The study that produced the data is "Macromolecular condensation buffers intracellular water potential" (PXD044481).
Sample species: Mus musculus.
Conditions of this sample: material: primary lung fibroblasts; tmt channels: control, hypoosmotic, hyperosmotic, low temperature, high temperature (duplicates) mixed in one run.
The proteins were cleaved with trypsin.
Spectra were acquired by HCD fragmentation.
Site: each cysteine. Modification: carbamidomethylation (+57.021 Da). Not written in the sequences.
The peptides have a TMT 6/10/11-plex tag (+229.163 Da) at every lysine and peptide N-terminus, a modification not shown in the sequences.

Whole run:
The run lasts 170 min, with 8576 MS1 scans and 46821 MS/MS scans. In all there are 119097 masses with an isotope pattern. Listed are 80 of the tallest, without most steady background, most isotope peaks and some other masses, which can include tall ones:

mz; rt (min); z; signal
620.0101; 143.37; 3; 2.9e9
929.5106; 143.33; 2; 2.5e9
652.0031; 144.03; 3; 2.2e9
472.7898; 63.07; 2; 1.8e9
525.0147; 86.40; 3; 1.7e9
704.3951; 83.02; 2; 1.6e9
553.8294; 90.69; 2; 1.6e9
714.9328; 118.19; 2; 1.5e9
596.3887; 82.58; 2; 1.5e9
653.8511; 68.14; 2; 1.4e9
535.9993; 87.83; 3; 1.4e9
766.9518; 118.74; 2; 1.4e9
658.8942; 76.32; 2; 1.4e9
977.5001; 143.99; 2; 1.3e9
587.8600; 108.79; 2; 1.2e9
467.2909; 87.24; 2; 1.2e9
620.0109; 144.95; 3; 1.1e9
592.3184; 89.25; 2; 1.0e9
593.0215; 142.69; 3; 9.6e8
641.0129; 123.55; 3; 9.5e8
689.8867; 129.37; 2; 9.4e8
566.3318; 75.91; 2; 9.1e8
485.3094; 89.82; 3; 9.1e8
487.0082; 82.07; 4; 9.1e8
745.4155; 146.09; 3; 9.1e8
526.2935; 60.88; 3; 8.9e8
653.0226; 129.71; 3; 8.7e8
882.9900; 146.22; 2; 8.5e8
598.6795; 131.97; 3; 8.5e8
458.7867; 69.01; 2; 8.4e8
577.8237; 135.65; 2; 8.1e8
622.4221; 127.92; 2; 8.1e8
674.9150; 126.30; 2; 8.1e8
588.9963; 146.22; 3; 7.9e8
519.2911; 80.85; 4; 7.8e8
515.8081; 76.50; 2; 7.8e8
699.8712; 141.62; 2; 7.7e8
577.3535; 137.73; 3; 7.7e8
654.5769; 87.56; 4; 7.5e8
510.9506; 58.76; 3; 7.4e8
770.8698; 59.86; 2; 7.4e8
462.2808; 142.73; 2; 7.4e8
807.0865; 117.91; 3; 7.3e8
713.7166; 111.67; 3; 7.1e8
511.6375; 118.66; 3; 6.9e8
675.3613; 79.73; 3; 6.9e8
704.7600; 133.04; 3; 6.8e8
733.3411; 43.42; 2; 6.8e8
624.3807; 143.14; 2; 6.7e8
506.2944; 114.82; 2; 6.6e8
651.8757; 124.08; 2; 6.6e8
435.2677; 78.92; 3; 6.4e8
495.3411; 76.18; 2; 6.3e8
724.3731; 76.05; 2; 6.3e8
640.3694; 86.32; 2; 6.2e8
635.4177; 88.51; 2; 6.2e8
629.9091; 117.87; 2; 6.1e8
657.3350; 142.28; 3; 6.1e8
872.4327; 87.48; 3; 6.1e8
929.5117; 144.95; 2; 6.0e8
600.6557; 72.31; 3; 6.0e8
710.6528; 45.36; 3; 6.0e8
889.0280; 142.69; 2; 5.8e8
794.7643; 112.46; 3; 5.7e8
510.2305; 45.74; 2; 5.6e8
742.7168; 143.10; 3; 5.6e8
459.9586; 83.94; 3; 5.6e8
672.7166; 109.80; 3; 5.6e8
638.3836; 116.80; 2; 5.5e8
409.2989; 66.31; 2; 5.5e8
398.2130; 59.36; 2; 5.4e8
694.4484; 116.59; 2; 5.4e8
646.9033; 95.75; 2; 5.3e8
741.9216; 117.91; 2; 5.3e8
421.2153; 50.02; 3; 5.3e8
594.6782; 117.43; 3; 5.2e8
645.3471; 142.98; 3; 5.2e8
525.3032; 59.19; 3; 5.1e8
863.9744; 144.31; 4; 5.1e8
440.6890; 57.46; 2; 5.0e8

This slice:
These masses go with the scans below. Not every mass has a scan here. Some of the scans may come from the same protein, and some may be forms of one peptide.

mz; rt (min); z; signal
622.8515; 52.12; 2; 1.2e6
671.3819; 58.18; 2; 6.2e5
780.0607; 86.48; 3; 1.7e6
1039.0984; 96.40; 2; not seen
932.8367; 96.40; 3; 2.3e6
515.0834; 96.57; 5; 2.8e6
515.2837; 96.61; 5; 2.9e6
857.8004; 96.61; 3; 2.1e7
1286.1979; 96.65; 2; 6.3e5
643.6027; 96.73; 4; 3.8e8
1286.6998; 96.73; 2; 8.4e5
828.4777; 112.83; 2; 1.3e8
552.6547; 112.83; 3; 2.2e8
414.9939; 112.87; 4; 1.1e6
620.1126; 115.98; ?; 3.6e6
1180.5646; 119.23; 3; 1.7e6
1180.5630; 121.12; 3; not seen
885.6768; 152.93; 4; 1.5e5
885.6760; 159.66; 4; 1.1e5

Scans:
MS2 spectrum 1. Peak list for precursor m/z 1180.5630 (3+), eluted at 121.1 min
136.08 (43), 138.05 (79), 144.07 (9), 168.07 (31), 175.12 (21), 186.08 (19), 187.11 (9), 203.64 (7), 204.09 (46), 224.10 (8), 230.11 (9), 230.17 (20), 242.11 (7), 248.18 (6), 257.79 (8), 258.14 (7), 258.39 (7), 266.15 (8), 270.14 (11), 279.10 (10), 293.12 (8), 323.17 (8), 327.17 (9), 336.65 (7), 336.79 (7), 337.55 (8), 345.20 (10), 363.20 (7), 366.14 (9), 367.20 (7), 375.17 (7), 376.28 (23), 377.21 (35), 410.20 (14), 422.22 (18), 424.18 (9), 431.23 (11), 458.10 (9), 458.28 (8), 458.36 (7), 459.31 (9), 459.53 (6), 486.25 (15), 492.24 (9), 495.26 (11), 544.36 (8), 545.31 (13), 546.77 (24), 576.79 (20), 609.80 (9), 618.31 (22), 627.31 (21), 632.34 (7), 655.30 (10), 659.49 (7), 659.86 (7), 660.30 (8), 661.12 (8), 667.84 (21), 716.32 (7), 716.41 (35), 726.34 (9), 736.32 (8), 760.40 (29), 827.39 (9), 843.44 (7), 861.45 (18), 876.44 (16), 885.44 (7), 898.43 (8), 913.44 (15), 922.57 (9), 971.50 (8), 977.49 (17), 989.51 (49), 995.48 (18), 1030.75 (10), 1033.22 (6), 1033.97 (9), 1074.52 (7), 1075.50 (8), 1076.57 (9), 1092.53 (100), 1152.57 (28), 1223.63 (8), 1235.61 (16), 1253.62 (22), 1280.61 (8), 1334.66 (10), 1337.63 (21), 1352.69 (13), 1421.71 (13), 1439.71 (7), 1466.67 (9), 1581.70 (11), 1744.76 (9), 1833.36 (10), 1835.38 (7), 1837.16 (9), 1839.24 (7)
Labelled peaks:
* 1092.53 = y10
* 989.51 = b7
* 136.08 = Imm-Y
* 377.21 = y3
* 760.40 = b5
* 1152.57 = b8
* 546.77 = y10++
* 1253.62 = b9
* 175.12 = y1
* 1337.63 = y13
* 230.17 = intact tag
* 995.48 = y9
* 861.45 = b6
* 1235.61 = b9-H2O
* 1421.71 = b11-H2O
* 1352.69 = b10
* 545.31 = b3
* 1581.70 = y15
* 270.14 = int(PAT)
* 279.10 = int(YD)
* 655.30 = y5
* 345.20 = b1
* 1334.66 = b10-H2O
* 187.11 = int(VS)
* 1744.76 = y16
* 230.11 = int(QT)
* 1466.67 = y14
* 492.24 = y4
* 827.39 = y7
* 726.34 = y6
* 971.50 = b7-H2O
* 1075.50 = y10-NH3
* 898.43 = y8
* 458.28 = b2
* 266.15 = int(PPA)
* 1280.61 = y12
* 367.20 = int(PPAT)
* 632.34 = b4
* 1074.52 = y10-H2O
* 258.14 = int(VSA)
* 843.44 = b6-H2O
* 1439.71 = b11
ID: DLSSQTQYTVSVSAVYDEGTSPPATAYDTTR (99%)
From: Collagen alpha-1(XII) chain (Col12a1, Q60847)

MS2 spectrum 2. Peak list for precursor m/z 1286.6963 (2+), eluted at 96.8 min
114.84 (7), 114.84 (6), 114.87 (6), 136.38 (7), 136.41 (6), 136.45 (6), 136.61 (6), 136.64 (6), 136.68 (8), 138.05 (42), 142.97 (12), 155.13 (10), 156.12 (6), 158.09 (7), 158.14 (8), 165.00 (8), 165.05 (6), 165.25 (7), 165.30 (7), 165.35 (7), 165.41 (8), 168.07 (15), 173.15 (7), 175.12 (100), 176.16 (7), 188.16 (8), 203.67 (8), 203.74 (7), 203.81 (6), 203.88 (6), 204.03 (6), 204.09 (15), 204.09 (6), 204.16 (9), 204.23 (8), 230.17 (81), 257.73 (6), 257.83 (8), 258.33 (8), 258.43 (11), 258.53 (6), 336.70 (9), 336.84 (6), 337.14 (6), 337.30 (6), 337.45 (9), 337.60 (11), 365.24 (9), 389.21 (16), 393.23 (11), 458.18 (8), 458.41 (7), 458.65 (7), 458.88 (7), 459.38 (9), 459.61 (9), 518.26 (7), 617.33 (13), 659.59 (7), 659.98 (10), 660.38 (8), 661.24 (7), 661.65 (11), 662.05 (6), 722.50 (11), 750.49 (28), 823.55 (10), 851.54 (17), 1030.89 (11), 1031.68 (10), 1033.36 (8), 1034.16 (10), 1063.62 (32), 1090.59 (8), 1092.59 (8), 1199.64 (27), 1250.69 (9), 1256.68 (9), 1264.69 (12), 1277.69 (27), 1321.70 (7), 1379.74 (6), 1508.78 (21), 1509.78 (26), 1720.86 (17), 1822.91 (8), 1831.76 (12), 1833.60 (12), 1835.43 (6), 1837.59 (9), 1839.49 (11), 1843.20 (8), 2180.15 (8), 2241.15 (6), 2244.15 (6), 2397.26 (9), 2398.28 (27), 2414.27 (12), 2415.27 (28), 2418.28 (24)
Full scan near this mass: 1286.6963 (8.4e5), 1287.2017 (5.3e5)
Labelled peaks:
* 175.12 = y1
* 230.17 = intact tag
* 1063.62 = b5
* 750.49 = b2
* 2398.28 = b14 iso1
* 1277.69 = parent-NH3++
* 1509.78 = y10 iso1
* 1508.78 = y10
* 1720.86 = y12
* 851.54 = b3
* 389.21 = y3
* 617.33 = y5
* 393.23 = b1
* 722.50 = a2
* 823.55 = a3
* 2397.26 = b14
* 1250.69 = y8
* 365.24 = a1
* 158.09 = y1-NH3
* 518.26 = y4
* 1321.70 = b7
* 1379.74 = y9
ID: YKTPDEEFKEVEVDR as its M+1 isotope (99%)
From: Collagen alpha-1(XII) chain (Col12a1, Q60847)

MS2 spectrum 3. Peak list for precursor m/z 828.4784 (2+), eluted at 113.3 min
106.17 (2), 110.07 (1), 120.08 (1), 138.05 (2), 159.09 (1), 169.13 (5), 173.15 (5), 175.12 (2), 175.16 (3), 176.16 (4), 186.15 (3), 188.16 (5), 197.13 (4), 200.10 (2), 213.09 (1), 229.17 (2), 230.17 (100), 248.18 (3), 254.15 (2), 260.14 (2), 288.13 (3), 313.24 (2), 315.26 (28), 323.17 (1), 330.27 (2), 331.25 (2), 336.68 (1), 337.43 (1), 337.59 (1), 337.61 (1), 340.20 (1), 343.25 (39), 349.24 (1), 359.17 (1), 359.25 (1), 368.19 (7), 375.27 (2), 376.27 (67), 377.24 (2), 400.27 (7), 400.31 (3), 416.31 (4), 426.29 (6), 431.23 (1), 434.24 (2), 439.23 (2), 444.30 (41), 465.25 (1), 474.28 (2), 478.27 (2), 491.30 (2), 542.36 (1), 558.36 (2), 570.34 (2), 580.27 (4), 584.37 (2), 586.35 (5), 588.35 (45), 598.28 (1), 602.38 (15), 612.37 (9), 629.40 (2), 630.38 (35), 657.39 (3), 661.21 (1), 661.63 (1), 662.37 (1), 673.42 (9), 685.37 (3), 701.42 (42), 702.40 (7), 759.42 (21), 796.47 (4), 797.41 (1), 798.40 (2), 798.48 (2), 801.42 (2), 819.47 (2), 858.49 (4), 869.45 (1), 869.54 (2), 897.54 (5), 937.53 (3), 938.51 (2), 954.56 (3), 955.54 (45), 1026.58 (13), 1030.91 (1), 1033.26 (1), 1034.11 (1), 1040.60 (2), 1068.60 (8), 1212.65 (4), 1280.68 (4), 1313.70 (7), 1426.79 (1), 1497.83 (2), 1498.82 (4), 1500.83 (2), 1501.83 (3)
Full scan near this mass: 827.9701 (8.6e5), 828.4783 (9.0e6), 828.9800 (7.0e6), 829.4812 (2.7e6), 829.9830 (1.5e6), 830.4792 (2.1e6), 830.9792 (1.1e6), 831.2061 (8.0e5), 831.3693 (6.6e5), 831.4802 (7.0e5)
Labelled peaks:
* 230.17 = intact tag
* 376.27 = y1
* 588.35 = y3
* 955.54 = y7
* 701.42 = b4
* 444.30 = b2
* 343.25 = b1
* 630.38 = b3
* 315.26 = a1
* 759.42 = y5
* 602.38 = a3
* 1026.58 = y8
* 612.37 = b3-H2O
* 673.42 = a4
* 1068.60 = b8
* 702.40 = y4
* 368.19 = int(PVGN)
* 1313.70 = y10
* 426.29 = b2-H2O
* 169.13 = int(PV-CO)
* 897.54 = b6
* 1212.65 = y9
* 858.49 = y6
* 580.27 = int(PVGNPD)
* 1280.68 = b10
* 416.31 = a2
* 197.13 = int(PV)
* 954.56 = b7
* 937.53 = y7-H2O
* 288.13 = int(TW)
* 685.37 = y4-NH3
* 254.15 = int(PVG)
* 819.47 = parent-H2O++
* 491.30 = y2
* 938.51 = y7-NH3
* 869.54 = a6
* 1040.60 = a8
* 478.27 = y7++
* 474.28 = y2-NH3
* 798.48 = b5
* 260.14 = int(TW-CO)
* 570.34 = y3-H2O
* 359.25 = y1-NH3
* 159.09 = Imm-W
* 359.17 = int(TWA)
* 213.09 = int(PD)
* 465.25 = int(PVGNP)
ID: ITWAPVGNPDK (99%)
From: Collagen alpha-1(XII) chain (Col12a1, Q60847)

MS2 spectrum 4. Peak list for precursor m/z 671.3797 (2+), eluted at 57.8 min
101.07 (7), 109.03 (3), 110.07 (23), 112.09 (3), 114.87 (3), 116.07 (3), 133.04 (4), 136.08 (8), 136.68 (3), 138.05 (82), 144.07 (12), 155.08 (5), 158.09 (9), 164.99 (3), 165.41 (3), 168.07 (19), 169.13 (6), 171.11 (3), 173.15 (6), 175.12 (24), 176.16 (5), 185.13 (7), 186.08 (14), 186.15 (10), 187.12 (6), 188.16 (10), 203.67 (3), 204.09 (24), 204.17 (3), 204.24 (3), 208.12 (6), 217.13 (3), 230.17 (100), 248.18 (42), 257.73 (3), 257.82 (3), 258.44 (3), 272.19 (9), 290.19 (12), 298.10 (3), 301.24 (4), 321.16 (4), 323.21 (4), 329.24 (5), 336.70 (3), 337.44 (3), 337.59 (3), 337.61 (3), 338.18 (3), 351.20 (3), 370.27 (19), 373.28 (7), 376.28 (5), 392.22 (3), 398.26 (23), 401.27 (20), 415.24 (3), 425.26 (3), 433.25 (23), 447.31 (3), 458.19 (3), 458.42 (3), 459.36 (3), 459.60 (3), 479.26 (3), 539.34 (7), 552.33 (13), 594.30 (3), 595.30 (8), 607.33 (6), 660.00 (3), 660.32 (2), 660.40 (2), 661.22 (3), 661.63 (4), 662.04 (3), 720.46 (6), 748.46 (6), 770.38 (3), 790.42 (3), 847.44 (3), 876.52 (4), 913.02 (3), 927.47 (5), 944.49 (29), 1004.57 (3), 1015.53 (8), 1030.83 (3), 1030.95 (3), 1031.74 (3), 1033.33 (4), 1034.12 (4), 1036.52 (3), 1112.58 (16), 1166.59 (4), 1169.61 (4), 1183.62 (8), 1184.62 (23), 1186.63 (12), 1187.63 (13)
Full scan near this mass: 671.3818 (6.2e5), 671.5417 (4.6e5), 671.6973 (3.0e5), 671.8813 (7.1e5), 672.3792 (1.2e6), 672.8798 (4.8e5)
Labelled peaks:
* 230.17 = intact tag
* 944.49 = y8
* 175.12 = y1
* 398.26 = b2
* 370.27 = a2
* 552.33 = b4
* 158.09 = y1-NH3
* 136.08 = Imm-Y
* 1015.53 = y9
* 101.07 = Imm-Q
* 748.46 = b6
* 720.46 = a6
* 927.47 = y8-NH3
* 876.52 = b7
* 321.16 = y2-NH3
* 790.42 = y6
* 847.44 = y7
* 112.09 = Imm-R-NH3
* 338.18 = y2
* 1004.57 = b8
* 594.30 = y4
ID: PAPGPVQQYR (99%)
From: Collagen alpha-1(XII) chain (Col12a1, Q60847)

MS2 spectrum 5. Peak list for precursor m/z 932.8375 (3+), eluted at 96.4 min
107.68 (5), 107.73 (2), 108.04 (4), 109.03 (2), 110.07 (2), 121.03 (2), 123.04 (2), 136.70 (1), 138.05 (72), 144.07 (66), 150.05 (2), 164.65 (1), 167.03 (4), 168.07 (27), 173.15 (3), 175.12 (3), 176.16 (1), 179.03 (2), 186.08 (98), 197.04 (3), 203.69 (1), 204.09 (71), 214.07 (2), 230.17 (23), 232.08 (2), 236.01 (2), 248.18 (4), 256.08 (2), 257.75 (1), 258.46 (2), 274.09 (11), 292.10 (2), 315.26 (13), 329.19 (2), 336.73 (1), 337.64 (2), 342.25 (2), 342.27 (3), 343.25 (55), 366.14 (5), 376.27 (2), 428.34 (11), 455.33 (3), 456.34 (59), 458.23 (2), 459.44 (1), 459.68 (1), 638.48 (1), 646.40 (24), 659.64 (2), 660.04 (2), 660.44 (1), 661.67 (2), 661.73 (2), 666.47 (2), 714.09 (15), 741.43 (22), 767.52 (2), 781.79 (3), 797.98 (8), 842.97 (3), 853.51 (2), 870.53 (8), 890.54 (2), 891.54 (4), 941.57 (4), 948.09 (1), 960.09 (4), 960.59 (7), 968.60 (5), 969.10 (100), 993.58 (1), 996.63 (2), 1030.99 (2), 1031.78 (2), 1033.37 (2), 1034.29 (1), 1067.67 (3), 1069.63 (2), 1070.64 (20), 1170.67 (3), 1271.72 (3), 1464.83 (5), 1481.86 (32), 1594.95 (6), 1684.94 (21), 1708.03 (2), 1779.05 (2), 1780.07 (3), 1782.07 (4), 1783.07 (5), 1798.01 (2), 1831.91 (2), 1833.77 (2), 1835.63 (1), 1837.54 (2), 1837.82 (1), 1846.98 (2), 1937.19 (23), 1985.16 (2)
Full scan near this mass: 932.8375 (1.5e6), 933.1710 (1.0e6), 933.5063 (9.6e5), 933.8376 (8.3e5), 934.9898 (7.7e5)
Labelled peaks:
* 969.10 = Y0++
* 186.08 = HexNAc-H2O oxonium
* 138.05 = HexNAc fragment oxonium
* 204.09 = HexNAc oxonium
* 144.07 = HexNAc fragment oxonium
* 456.34 = b2
* 343.25 = b1
* 1481.86 = y12
* 168.07 = HexNAc-2H2O oxonium
* 646.40 = Y0+++
* 230.17 = intact tag
* 1937.19 = Y0
* 741.43 = y12++
* 1070.64 = Y1++
* 714.09 = Y1+++
* 315.26 = a1
* 274.09 = NeuAc-H2O oxonium
* 428.34 = a2
* 870.53 = y6
* 797.98 = y13++
* 1594.95 = y13
* 366.14 = HexHexNAc oxonium
* 1464.83 = y12-NH3
* 941.57 = y7
* 175.12 = y1
* 1271.72 = y10
* 1170.67 = y9
* 1067.67 = b8
* 292.10 = NeuAc oxonium
* 666.47 = b4
* 1069.63 = y8
* 853.51 = y6-NH3
* 329.19 = y3
* 767.52 = b5
* 996.63 = b7
* 638.48 = a4
ID: LIPLTTQAPKSGPR + O-linked sugar of composition HexNAc2Hex1NeuAc1 (+859.307 Da) (site open) (90%)
From: Collagen alpha-1(XII) chain (Col12a1, Q60847)

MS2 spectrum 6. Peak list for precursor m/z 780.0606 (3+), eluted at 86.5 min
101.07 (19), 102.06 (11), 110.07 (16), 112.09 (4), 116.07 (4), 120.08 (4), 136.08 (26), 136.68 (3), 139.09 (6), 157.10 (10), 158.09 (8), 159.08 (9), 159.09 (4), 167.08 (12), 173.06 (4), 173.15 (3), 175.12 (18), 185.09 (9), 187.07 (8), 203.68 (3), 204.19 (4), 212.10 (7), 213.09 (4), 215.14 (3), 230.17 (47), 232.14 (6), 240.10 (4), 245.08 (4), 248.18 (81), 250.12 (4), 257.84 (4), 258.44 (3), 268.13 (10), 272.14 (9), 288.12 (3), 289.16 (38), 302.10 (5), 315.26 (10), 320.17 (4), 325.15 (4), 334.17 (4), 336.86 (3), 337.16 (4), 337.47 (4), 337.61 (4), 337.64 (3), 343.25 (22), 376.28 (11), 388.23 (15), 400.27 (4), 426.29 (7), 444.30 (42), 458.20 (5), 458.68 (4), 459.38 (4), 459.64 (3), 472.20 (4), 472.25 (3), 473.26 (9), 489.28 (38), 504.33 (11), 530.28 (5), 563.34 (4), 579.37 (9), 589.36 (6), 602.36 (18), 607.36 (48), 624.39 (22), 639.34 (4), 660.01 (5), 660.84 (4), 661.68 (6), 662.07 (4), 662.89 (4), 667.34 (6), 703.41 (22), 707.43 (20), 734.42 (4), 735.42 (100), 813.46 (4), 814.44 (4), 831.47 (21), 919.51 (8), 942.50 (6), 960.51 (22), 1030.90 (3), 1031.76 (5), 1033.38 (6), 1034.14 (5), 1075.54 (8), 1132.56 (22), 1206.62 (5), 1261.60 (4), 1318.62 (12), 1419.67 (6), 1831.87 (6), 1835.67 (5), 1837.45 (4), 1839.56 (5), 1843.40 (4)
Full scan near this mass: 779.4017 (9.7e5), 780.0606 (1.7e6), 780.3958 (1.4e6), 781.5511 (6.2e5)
Labelled peaks:
* 735.42 = b4
* 607.36 = b3
* 230.17 = intact tag
* 444.30 = b2
* 489.28 = y5
* 289.16 = y3
* 136.08 = Imm-Y
* 1132.56 = y11
* 703.41 = y7
* 960.51 = y9
* 343.25 = b1
* 831.47 = y8
* 707.43 = a4
* 101.07 = Imm-Q
* 602.36 = y6
* 175.12 = y1
* 388.23 = y4
* 1318.62 = y13
* 167.08 = int(PS-H2O)
* 102.06 = Imm-E
* 157.10 = int(VG)
* 315.26 = a1
* 579.37 = a3
* 159.08 = int(TG)
* 185.09 = int(PS)
* 272.14 = y3-NH3
* 158.09 = y1-NH3
* 1075.54 = y10
* 187.07 = int(GE)
* 919.51 = b6
* 426.29 = b2-H2O
* 232.14 = y2
* 1419.67 = y14
* 942.50 = y9-H2O
* 589.36 = b3-H2O
* 302.10 = int(EGN[Deamidated])
* 1206.62 = b9
* 112.09 = Imm-R-NH3
* 814.44 = y8-NH3
* 472.20 = int(PSTGE)
* 1261.60 = y12
* 245.08 = int(N[Deamidated]E)
* 173.06 = int(GN[Deamidated])
* 813.46 = y8-H2O
* 215.14 = int(TI)
* 288.12 = int(TGE)
* 472.25 = y5-NH3
ID: ITYQPSTGEGN[Deamidated]EQTITVGGR (99%)
From: Collagen alpha-1(XII) chain (Col12a1, Q60847)

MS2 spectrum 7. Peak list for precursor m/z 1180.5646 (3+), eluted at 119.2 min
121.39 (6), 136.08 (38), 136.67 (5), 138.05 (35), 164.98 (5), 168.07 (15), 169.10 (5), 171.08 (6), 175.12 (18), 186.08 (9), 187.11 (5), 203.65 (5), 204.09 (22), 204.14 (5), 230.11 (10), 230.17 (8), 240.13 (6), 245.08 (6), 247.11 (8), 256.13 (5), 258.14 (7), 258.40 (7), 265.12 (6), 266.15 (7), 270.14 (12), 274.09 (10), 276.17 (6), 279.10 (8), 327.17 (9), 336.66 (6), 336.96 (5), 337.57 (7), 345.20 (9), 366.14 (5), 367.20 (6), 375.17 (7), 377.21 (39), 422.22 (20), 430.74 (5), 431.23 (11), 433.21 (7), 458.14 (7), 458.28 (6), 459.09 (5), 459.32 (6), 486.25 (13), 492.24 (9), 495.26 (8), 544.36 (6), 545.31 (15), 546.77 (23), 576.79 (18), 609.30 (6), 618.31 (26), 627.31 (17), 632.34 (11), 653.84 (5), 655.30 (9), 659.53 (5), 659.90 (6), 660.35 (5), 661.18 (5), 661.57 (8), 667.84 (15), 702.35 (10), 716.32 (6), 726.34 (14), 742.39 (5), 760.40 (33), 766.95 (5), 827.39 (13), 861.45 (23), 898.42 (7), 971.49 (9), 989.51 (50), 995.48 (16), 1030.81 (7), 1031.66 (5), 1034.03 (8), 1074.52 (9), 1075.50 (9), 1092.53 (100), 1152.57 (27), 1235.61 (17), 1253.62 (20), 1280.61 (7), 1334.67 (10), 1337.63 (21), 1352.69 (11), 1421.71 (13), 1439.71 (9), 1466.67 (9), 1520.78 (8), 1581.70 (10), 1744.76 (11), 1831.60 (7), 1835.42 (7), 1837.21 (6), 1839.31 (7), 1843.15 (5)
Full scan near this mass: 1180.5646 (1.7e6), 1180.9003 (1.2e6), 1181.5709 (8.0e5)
The same precursor as scan 1, but 2 min earlier. Shared peaks include scan 1's y9, y10, y10++, y12, y13, y14, y15 and y16.
Labelled peaks:
* 1092.53 = y10
* 989.51 = b7
* 377.21 = y3
* 136.08 = Imm-Y
* 760.40 = b5
* 1152.57 = b8
* 546.77 = y10++
* 861.45 = b6
* 1337.63 = y13
* 1253.62 = b9
* 175.12 = y1
* 1235.61 = b9-H2O
* 995.48 = y9
* 545.31 = b3
* 726.34 = y6
* 827.39 = y7
* 1421.71 = b11-H2O
* 270.14 = int(PAT)
* 1744.76 = y16
* 1352.69 = b10
* 632.34 = b4
* 1581.70 = y15
* 1334.67 = b10-H2O
* 230.11 = int(QT)
* 492.24 = y4
* 1466.67 = y14
* 1074.52 = y10-H2O
* 1439.71 = b11
* 655.30 = y5
* 971.49 = b7-H2O
* 345.20 = b1
* 1075.50 = y10-NH3
* 1520.78 = b12-H2O
* 230.17 = intact tag
* 247.11 = int(YT-H2O)
* 279.10 = int(YD)
* 266.15 = int(PPA)
* 1280.61 = y12
* 258.14 = int(VSA)
* 898.42 = y8
* 276.17 = y2
* 458.28 = b2
* 245.08 = int(DE)
* 367.20 = int(PPAT)
* 240.13 = int(VSA-H2O)
* 265.12 = int(YT)
* 742.39 = b5-H2O
* 169.10 = int(PA)
* 187.11 = int(VS)
ID: DLSSQTQYTVSVSAVYDEGTSPPATAYDTTR (99%)
From: Collagen alpha-1(XII) chain (Col12a1, Q60847)

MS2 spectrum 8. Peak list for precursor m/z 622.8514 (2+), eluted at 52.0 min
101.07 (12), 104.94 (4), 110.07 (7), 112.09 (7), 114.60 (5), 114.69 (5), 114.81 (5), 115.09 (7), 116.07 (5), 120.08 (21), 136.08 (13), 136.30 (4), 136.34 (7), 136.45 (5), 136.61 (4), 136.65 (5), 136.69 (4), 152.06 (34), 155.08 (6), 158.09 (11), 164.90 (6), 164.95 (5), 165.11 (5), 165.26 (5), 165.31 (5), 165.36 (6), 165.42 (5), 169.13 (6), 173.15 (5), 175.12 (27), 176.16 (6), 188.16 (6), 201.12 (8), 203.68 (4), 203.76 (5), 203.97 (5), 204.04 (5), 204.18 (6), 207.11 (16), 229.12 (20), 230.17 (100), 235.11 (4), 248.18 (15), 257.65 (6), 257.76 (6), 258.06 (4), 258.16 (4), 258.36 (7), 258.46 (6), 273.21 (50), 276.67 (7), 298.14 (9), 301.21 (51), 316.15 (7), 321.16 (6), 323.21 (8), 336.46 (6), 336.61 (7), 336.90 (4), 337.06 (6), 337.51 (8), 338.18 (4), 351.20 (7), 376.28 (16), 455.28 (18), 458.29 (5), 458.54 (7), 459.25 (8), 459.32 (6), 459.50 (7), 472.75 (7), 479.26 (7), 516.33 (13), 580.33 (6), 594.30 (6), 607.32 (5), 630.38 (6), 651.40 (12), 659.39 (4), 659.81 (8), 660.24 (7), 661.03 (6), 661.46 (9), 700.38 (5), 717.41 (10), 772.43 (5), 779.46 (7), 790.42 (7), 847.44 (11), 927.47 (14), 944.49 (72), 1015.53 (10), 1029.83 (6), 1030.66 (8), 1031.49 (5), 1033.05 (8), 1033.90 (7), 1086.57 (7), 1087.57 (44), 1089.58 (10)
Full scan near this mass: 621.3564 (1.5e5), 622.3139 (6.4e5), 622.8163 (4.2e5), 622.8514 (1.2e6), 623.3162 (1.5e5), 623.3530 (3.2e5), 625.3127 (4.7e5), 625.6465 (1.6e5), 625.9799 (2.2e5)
Against scan 4, this peptide measures about 97.06 Da lighter. Recurring here: scan 4's y1, y2, y4, y6, y7 and y8. Shifted by that mass: that scan's b2 to 301.21 (b1 here), b4 to 455.28 (b3 here), b6 to 651.40 (b5 here), b7 to 779.46 (b6 here).
Labelled peaks:
* 230.17 = intact tag
* 944.49 = y8
* 301.21 = b1
* 273.21 = a1
* 175.12 = y1
* 455.28 = b3
* 927.47 = y8-NH3
* 136.08 = Imm-Y
* 101.07 = Imm-Q
* 651.40 = b5
* 158.09 = y1-NH3
* 847.44 = y7
* 351.20 = int(PGPV)
* 790.42 = y6
* 779.46 = b6
* 479.26 = int(PGPVQ)
* 112.09 = Imm-R-NH3
* 472.75 = y8++
* 594.30 = y4
* 321.16 = y2-NH3
* 607.32 = int(PGPVQQ)
* 338.18 = y2
ID: APGPVQQYR (99%)
From: Collagen alpha-1(XII) chain (Col12a1, Q60847)

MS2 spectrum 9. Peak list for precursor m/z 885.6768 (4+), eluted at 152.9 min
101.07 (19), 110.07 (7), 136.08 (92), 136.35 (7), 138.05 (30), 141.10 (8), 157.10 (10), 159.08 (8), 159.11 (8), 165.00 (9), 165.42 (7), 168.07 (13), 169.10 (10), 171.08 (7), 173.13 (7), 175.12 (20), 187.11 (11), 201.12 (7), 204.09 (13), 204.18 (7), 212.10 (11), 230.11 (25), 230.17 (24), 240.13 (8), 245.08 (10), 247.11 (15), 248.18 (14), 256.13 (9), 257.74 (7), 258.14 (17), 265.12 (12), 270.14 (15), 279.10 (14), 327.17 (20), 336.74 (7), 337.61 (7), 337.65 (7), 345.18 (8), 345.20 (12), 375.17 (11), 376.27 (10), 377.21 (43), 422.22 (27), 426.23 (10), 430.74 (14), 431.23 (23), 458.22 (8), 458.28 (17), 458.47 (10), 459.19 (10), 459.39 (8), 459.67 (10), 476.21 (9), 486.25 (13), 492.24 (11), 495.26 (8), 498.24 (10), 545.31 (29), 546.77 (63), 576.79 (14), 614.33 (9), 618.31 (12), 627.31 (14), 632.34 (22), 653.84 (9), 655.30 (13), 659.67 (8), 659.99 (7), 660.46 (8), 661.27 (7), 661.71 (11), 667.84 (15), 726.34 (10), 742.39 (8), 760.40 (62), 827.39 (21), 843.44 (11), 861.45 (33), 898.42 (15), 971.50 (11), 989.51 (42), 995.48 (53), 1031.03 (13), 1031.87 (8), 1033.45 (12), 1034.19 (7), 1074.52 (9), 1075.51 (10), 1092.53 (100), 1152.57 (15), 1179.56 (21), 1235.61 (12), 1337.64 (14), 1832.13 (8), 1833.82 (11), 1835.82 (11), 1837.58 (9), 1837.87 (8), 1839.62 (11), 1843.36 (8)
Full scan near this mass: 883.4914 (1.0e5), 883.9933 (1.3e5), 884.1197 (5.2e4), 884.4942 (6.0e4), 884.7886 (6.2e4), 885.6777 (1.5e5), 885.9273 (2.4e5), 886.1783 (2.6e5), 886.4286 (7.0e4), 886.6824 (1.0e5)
The same neutral mass as scan 7, in a different charge state, but 34 min later. Shared peaks include that scan's y5, y6, y7, y8, y9, y10, y10++ and y13.
Labelled peaks:
* 1092.53 = y10
* 136.08 = Imm-Y
* 546.77 = y10++
* 760.40 = b5
* 995.48 = y9
* 377.21 = y3
* 989.51 = b7
* 861.45 = b6
* 545.31 = b3
* 230.11 = int(QT)
* 230.17 = intact tag
* 632.34 = b4
* 1179.56 = y11
* 827.39 = y7
* 175.12 = y1
* 101.07 = Imm-Q
* 258.14 = int(VSA)
* 458.28 = b2
* 898.42 = y8
* 1152.57 = b8
* 247.11 = int(YT-H2O)
* 270.14 = int(PAT)
* 279.10 = int(YD)
* 1337.64 = y13
* 655.30 = y5
* 345.20 = b1
* 265.12 = int(YT)
* 1235.61 = b9-H2O
* 187.11 = int(VS)
* 843.44 = b6-H2O
* 492.24 = y4
* 971.50 = b7-H2O
* 212.10 = int(QT-H2O)
* 726.34 = y6
* 498.24 = y9++
* 1075.51 = y10-NH3
* 169.10 = int(PA)
* 245.08 = int(DE)
* 614.33 = b4-H2O
* 1074.52 = y10-H2O
* 159.08 = int(SA)
* 345.18 = int(SVSA)
* 742.39 = b5-H2O
* 141.10 = int(PA-CO)
* 159.11 = int(VS-CO)
* 240.13 = int(VSA-H2O)
* 201.12 = int(LS)
* 173.13 = int(LS-CO)
ID: DLSSQTQYTVSVSAVYDEGTSPPATAYDTTR (99%)
From: Collagen alpha-1(XII) chain (Col12a1, Q60847)

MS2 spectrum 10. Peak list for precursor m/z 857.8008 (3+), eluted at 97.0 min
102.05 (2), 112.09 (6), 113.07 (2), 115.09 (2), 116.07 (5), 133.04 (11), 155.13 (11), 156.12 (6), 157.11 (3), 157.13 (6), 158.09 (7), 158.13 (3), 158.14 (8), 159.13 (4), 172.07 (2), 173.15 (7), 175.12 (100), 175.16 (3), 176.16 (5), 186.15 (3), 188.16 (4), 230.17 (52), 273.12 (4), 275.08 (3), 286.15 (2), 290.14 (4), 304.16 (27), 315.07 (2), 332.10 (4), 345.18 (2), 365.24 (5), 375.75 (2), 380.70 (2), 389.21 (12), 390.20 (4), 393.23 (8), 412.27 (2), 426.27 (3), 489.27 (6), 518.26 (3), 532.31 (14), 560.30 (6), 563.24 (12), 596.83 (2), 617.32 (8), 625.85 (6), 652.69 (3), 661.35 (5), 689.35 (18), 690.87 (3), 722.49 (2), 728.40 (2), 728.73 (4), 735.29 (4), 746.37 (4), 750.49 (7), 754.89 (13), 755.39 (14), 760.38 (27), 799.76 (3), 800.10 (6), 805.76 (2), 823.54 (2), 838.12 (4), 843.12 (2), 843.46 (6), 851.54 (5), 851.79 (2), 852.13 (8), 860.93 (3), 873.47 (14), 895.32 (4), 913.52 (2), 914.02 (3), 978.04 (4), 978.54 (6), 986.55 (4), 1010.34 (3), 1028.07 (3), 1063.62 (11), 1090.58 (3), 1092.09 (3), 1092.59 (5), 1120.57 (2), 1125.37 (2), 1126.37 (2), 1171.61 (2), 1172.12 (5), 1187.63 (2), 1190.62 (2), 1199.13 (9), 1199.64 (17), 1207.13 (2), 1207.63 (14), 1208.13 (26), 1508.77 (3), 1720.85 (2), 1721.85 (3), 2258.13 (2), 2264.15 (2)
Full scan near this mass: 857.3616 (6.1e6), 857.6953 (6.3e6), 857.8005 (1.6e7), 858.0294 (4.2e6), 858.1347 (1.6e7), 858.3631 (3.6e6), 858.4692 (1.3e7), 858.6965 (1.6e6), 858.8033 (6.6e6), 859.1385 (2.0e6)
Labelled peaks:
* 175.12 = y1
* 230.17 = intact tag
* 1199.64 = b14++ iso1
* 755.39 = y10++ iso1
* 532.31 = b5++
* 754.89 = y10++
* 389.21 = y3
* 1063.62 = b5
* 1199.13 = b14++
* 852.13 = parent-NH3+++
* 393.23 = b1
* 617.32 = y5
* 750.49 = b2
* 158.09 = y1-NH3
* 978.54 = b10++ iso1
* 112.09 = Imm-R-NH3
* 625.85 = y8++
* 1092.59 = b12++ iso1
* 851.54 = b3
* 365.24 = a1
* 661.35 = b7++
* 273.12 = y2-NH3
* 290.14 = y2
* 978.04 = b10++
* 746.37 = y6
* 426.27 = b3++
* 1508.77 = y10
* 914.02 = b9++ iso1
* 1721.85 = y12 iso1
* 860.93 = y12++
* 518.26 = y4
* 1092.09 = b12++
* 157.11 = y1-H2O
* 722.49 = a2
* 913.52 = b9++
* 1720.85 = y12
* 851.79 = parent-H2O+++
* 823.54 = a3
* 102.05 = Imm-E
* 596.83 = b6++
* 375.75 = b2++
* 1190.62 = b14-NH3++
ID: YKTPDEEFKEVEVDR (99%)
From: Collagen alpha-1(XII) chain (Col12a1, Q60847)

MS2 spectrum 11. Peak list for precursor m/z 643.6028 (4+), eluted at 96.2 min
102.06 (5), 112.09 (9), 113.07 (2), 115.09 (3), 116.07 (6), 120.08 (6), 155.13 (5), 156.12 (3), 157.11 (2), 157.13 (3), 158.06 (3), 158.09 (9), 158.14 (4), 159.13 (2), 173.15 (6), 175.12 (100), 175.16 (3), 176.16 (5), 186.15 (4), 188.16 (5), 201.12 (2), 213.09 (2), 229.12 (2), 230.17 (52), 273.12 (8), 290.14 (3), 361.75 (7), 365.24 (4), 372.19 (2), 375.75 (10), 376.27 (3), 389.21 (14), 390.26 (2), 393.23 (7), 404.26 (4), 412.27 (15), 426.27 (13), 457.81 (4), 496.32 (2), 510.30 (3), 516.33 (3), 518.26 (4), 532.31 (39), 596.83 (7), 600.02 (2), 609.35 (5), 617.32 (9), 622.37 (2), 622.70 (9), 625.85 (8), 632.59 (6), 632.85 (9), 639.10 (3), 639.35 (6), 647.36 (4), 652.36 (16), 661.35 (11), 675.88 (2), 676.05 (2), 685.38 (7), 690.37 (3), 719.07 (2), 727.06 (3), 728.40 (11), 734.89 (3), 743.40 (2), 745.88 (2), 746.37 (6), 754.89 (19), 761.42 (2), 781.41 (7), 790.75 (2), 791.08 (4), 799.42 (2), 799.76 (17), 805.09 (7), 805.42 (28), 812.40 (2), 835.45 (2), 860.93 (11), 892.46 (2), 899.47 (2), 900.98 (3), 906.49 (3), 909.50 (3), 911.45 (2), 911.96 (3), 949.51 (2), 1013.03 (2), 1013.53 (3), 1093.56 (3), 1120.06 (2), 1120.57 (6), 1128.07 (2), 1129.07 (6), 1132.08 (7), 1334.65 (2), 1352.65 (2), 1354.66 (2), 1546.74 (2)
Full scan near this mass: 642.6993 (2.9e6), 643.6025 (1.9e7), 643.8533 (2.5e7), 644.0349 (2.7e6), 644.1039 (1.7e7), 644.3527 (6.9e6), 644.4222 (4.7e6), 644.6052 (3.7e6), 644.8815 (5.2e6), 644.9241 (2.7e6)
Same neutral mass as scan 10, at another charge. The peaks in common include scan 10's y2, y3, y4, y5, y6, y8++, y10++ and y12++.
Labelled peaks:
* 175.12 = y1
* 230.17 = intact tag
* 532.31 = b5++
* 754.89 = y10++
* 799.76 = b14+++
* 652.36 = b10+++
* 389.21 = y3
* 426.27 = b3++
* 728.40 = b12+++
* 860.93 = y12++
* 661.35 = b7++
* 375.75 = b2++
* 617.32 = y5
* 158.09 = y1-NH3
* 112.09 = Imm-R-NH3
* 273.12 = y2-NH3
* 625.85 = y8++
* 596.83 = b6++
* 685.38 = b11+++
* 393.23 = b1
* 639.35 = parent-NH3++++
* 120.08 = Imm-F
* 746.37 = y6
* 102.06 = Imm-E
* 609.35 = b9+++
* 518.26 = y4
* 365.24 = a1
* 690.37 = y9++
* 290.14 = y2
* 727.06 = y14+++
* 639.10 = parent-H2O++++
* 734.89 = b8++
* 911.96 = y13++ iso1
* 157.11 = y1-H2O
* 229.12 = int(EV)
* 201.12 = int(EV-CO)
* 372.19 = y3-NH3
* 213.09 = int(PD)
* 812.40 = y11++
* 745.88 = y10-H2O++
* 761.42 = b13+++
* 911.45 = y13++
ID: YKTPDEEFKEVEVDR (99%)
From: Collagen alpha-1(XII) chain (Col12a1, Q60847)

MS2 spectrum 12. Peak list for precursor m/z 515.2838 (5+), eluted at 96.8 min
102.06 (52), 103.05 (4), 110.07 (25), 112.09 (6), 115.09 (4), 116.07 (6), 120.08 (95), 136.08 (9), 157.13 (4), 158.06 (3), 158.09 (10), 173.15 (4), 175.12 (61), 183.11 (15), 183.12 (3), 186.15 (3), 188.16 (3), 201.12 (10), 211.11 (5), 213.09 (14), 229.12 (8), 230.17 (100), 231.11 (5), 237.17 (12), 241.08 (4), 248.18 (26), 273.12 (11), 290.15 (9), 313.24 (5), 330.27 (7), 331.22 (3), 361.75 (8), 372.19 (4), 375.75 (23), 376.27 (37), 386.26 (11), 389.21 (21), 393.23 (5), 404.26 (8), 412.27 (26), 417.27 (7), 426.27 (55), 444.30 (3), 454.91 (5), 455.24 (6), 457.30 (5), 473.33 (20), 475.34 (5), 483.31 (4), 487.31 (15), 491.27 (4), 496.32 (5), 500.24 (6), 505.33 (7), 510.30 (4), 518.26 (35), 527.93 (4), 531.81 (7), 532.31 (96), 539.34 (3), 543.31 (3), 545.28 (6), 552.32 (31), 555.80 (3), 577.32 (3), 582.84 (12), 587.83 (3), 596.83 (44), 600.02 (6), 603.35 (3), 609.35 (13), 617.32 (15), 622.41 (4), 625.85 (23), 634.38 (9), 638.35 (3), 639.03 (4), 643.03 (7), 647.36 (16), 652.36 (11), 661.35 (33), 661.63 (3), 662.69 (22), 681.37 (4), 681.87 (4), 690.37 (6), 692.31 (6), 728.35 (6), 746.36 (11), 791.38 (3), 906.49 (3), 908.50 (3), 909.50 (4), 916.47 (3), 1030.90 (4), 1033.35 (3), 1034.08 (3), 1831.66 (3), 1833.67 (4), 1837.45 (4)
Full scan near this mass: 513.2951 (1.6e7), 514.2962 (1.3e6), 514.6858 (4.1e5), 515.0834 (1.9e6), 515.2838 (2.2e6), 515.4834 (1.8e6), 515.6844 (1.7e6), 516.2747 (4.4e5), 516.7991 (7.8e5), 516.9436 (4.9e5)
Labelled peaks:
* 230.17 = intact tag
* 532.31 = b5++
* 120.08 = Imm-F
* 175.12 = y1
* 426.27 = b3++
* 102.06 = Imm-E
* 596.83 = b6++
* 518.26 = y4
* 661.35 = b7++
* 552.32 = y7++
* 625.85 = y8++
* 375.75 = b2++
* 389.21 = y3
* 487.31 = int(KE)
* 617.32 = y5
* 213.09 = int(PD)
* 609.35 = b9+++
* 746.36 = y6
* 273.12 = y2-NH3
* 652.36 = b10+++
* 158.09 = y1-NH3
* 201.12 = int(EV-CO)
* 634.38 = int(EFK)
* 290.15 = y2
* 136.08 = Imm-Y
* 229.12 = int(EV)
* 417.27 = b3-H2O++
* 505.33 = int(FK)
* 500.24 = y4-H2O
* 690.37 = y9++
* 112.09 = Imm-R-NH3
* 728.35 = y6-H2O
* 393.23 = b1
* 211.11 = int(EV-H2O)
* 681.87 = y9-H2O++ iso1
* 372.19 = y3-NH3
* 681.37 = y9-H2O++
* 587.83 = b6-H2O++
* 543.31 = y7-H2O++
ID: YKTPDEEFKEVEVDR as its M+1 isotope (99%)
From: Collagen alpha-1(XII) chain (Col12a1, Q60847)

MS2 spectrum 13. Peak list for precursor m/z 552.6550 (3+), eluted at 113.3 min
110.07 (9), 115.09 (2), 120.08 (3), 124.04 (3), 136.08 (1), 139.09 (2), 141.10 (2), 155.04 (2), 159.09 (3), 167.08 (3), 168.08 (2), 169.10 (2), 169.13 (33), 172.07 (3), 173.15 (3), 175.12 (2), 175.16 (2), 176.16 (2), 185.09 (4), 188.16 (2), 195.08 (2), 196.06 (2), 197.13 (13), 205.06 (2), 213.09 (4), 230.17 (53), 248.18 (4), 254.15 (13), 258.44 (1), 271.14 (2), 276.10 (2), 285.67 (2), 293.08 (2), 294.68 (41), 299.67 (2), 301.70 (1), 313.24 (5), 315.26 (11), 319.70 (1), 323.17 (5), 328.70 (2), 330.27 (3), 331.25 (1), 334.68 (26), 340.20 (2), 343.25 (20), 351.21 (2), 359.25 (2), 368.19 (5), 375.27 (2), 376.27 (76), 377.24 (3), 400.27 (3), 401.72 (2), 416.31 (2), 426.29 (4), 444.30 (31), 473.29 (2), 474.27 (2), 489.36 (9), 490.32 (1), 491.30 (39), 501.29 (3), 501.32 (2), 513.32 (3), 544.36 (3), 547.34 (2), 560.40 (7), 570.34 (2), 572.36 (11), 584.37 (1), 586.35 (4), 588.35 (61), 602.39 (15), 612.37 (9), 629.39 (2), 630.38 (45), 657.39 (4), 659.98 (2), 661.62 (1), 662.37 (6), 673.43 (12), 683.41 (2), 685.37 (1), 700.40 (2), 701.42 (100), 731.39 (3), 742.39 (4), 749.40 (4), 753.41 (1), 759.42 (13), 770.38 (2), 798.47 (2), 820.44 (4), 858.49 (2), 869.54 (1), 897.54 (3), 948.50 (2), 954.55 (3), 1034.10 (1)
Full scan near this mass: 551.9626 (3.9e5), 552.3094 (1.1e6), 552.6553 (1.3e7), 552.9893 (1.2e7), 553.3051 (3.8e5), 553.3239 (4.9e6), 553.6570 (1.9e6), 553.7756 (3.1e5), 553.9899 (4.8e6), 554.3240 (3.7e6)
The same neutral mass as scan 3, at another charge and at about the same time. The peaks in common include that scan's b5, b6, b7, y1, y2, y3, y5 and y6.
Labelled peaks:
* 701.42 = b4
* 376.27 = y1
* 588.35 = y3
* 230.17 = intact tag
* 630.38 = b3
* 294.68 = y3++
* 491.30 = y2
* 169.13 = int(PV-CO)
* 444.30 = b2
* 343.25 = b1
* 602.39 = a3
* 197.13 = int(PV)
* 759.42 = y5
* 254.15 = int(PVG)
* 673.43 = a4
* 315.26 = a1
* 612.37 = b3-H2O
* 368.19 = int(PVGN)
* 185.09 = int(PD-CO)
* 426.29 = b2-H2O
* 742.39 = y5-NH3
* 213.09 = int(PD)
* 954.55 = b7
* 897.54 = b6
* 159.09 = Imm-W
* 172.07 = int(GN)
* 798.47 = b5
* 474.27 = y2-NH3
* 473.29 = y2-H2O
* 570.34 = y3-H2O
* 683.41 = b4-H2O
* 858.49 = y6
* 359.25 = y1-NH3
* 169.10 = int(AP)
* 285.67 = y3-H2O++
* 141.10 = int(AP-CO)
* 416.31 = a2
* 271.14 = int(VGN)
* 685.37 = y4-NH3
* 869.54 = a6
ID: ITWAPVGNPDK (99%)
From: Collagen alpha-1(XII) chain (Col12a1, Q60847)

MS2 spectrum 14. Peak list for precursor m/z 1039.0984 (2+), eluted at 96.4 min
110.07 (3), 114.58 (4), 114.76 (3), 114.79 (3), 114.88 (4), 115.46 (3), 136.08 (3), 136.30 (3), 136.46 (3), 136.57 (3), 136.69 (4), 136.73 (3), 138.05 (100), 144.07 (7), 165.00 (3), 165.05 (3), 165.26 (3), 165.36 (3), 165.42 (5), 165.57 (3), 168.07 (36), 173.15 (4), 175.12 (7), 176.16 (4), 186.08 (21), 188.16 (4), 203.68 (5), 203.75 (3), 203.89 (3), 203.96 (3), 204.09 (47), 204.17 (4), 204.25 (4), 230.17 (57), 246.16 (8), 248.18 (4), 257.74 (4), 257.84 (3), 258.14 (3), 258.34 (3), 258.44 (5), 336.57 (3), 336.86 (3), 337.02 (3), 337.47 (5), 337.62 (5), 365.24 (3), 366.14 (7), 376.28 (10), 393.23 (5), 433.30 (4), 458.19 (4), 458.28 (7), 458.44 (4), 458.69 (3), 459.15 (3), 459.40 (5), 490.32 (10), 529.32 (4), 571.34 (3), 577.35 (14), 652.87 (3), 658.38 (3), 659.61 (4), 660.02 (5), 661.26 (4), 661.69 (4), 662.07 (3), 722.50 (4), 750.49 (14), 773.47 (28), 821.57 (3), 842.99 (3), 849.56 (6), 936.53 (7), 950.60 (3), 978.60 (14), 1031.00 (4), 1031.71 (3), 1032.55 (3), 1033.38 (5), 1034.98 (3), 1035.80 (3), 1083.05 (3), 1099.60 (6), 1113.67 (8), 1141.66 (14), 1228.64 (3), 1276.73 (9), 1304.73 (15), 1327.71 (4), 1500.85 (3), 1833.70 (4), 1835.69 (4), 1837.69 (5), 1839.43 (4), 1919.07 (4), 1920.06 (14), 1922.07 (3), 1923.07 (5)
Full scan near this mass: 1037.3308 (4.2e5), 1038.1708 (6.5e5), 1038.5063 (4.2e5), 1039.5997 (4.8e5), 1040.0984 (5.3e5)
Labelled peaks:
* 230.17 = intact tag
* 773.47 = y6
* 1304.73 = b6
* 1141.66 = b5
* 750.49 = b2
* 577.35 = y4
* 978.60 = b4
* 490.32 = y3
* 376.28 = y1
* 1276.73 = a6
* 1113.67 = a5
* 936.53 = y7
* 849.56 = b3
* 1099.60 = y8
* 393.23 = b1
* 433.30 = y2
* 1327.71 = y10
* 722.50 = a2
* 842.99 = y11++
* 821.57 = a3
* 950.60 = a4
* 1500.85 = b8
* 136.08 = Imm-Y
* 365.24 = a1
* 652.87 = b6++
* 1228.64 = y9
ID: YKVEYYPVSGGK (99%)
From: Collagen alpha-1(XII) chain (Col12a1, Q60847)

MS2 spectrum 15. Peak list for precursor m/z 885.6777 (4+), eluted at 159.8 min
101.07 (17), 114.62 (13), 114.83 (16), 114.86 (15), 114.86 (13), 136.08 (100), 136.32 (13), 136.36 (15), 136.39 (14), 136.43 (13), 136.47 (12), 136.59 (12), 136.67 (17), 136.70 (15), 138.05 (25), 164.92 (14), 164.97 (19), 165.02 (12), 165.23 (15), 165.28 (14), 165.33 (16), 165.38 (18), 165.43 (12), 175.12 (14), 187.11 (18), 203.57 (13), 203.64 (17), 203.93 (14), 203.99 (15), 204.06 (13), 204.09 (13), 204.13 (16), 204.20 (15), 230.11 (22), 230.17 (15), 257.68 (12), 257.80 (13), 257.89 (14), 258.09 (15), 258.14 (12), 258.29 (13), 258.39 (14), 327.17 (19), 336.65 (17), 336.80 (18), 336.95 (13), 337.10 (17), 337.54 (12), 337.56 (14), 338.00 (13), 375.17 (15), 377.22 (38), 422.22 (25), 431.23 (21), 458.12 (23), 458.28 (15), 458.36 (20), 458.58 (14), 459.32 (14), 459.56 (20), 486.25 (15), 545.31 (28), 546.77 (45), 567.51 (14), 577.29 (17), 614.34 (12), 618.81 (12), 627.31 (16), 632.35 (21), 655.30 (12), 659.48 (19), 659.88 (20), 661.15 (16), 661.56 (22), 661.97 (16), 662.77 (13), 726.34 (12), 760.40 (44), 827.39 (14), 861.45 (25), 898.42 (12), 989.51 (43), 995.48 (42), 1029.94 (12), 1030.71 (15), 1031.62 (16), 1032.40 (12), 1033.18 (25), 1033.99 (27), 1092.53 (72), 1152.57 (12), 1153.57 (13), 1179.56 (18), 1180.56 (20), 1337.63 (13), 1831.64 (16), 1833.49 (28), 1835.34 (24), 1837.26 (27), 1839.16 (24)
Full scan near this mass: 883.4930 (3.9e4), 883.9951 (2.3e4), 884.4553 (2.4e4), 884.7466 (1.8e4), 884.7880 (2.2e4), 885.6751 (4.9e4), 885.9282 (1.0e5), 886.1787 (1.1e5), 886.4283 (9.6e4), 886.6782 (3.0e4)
The same precursor as scan 9, but 7 min later. Recurring here: scan 9's y6, y7, y8, y9, y10, y10++, y11 and y13.
Labelled peaks:
* 136.08 = Imm-Y
* 1092.53 = y10
* 546.77 = y10++
* 760.40 = b5
* 989.51 = b7
* 995.48 = y9
* 377.22 = y3
* 545.31 = b3
* 861.45 = b6
* 632.35 = b4
* 1180.56 = parent+++
* 1179.56 = y11
* 101.07 = Imm-Q
* 458.28 = b2
* 230.17 = intact tag
* 827.39 = y7
* 175.12 = y1
* 1153.57 = b8 iso1
* 1337.63 = y13
* 1152.57 = b8
* 258.14 = int(VSA)
* 655.30 = y5
* 614.34 = b4-H2O
* 898.42 = y8
* 726.34 = y6
ID: DLSSQTQYTVSVSAVYDEGTSPPATAYDTTR (99%)
From: Collagen alpha-1(XII) chain (Col12a1, Q60847)

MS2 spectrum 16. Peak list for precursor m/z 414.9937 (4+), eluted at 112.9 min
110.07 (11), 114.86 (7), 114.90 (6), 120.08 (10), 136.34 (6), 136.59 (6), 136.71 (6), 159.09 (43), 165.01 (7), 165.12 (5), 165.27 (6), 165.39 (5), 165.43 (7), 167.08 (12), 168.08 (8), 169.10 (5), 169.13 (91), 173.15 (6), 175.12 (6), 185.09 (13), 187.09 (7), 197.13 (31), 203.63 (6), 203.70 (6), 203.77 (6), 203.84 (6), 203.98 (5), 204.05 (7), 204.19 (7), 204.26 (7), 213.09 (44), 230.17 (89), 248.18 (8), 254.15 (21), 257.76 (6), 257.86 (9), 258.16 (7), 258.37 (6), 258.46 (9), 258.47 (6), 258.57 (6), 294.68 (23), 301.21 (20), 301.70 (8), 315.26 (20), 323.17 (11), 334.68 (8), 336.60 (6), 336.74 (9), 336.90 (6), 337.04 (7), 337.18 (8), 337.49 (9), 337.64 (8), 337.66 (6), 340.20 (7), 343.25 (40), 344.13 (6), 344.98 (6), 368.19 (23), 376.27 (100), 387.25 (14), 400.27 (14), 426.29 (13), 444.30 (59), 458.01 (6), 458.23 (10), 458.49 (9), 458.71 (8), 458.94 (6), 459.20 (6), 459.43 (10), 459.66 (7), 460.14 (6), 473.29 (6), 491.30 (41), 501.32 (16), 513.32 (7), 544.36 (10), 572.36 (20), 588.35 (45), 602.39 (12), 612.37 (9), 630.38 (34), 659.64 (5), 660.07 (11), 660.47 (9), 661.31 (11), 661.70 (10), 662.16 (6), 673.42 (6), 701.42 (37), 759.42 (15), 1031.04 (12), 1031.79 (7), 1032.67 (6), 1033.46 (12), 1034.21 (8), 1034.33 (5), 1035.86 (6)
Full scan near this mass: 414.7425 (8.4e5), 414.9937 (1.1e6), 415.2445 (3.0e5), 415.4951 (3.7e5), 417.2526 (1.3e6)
Labelled peaks:
* 376.27 = y1
* 230.17 = intact tag
* 444.30 = b2
* 588.35 = y3
* 159.09 = Imm-W
* 491.30 = y2
* 343.25 = b1
* 701.42 = b4
* 630.38 = b3
* 294.68 = y3++
* 368.19 = int(PVGN)
* 254.15 = int(PVG)
* 315.26 = a1
* 759.42 = y5
* 426.29 = b2-H2O
* 602.39 = a3
* 612.37 = b3-H2O
* 673.42 = a4
* 473.29 = y2-H2O
ID: ITWAPVGNPDK as its M+1 isotope (99%)
From: Collagen alpha-1(XII) chain (Col12a1, Q60847)

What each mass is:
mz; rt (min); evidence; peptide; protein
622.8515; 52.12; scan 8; APGPVQQYR; Col12a1
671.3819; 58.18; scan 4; PAPGPVQQYR; Col12a1
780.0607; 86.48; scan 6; ITYQPSTGEGN[Deamidated]EQTITVGGR; Col12a1
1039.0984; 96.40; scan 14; YKVEYYPVSGGK; Col12a1
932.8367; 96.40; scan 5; LIPLTTQAPKSGPR + O-linked sugar of composition HexNAc2Hex1NeuAc1 (+859.307 Da) (site open); Col12a1
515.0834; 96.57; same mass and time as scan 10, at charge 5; YKTPDEEFKEVEVDR; Col12a1
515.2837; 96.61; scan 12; YKTPDEEFKEVEVDR as its M+1 isotope; Col12a1
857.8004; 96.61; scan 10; YKTPDEEFKEVEVDR; Col12a1
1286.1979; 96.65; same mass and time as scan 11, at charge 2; YKTPDEEFKEVEVDR; Col12a1
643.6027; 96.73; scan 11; YKTPDEEFKEVEVDR; Col12a1
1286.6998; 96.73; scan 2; YKTPDEEFKEVEVDR as its M+1 isotope; Col12a1
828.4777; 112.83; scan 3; ITWAPVGNPDK; Col12a1
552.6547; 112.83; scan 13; ITWAPVGNPDK; Col12a1
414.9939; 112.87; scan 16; ITWAPVGNPDK as its M+1 isotope; Col12a1
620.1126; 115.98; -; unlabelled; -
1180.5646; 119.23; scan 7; DLSSQTQYTVSVSAVYDEGTSPPATAYDTTR; Col12a1
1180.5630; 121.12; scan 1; DLSSQTQYTVSVSAVYDEGTSPPATAYDTTR; Col12a1
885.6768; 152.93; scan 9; DLSSQTQYTVSVSAVYDEGTSPPATAYDTTR; Col12a1
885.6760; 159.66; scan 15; DLSSQTQYTVSVSAVYDEGTSPPATAYDTTR; Col12a1

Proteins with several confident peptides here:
- Scans 1, 2, 3, 4, 5, 6, 7, 8, 9, 10, 11, 12, 13, 14, 15 and 16: 8 peptides of Collagen alpha-1(XII) chain (Col12a1, Q60847). These scans cover residues 1415-1426, 1600-1614, 1623-1653, 1687-1697, 1746-1759, 1787-1806 and 1958-1967 of its 3120 residues.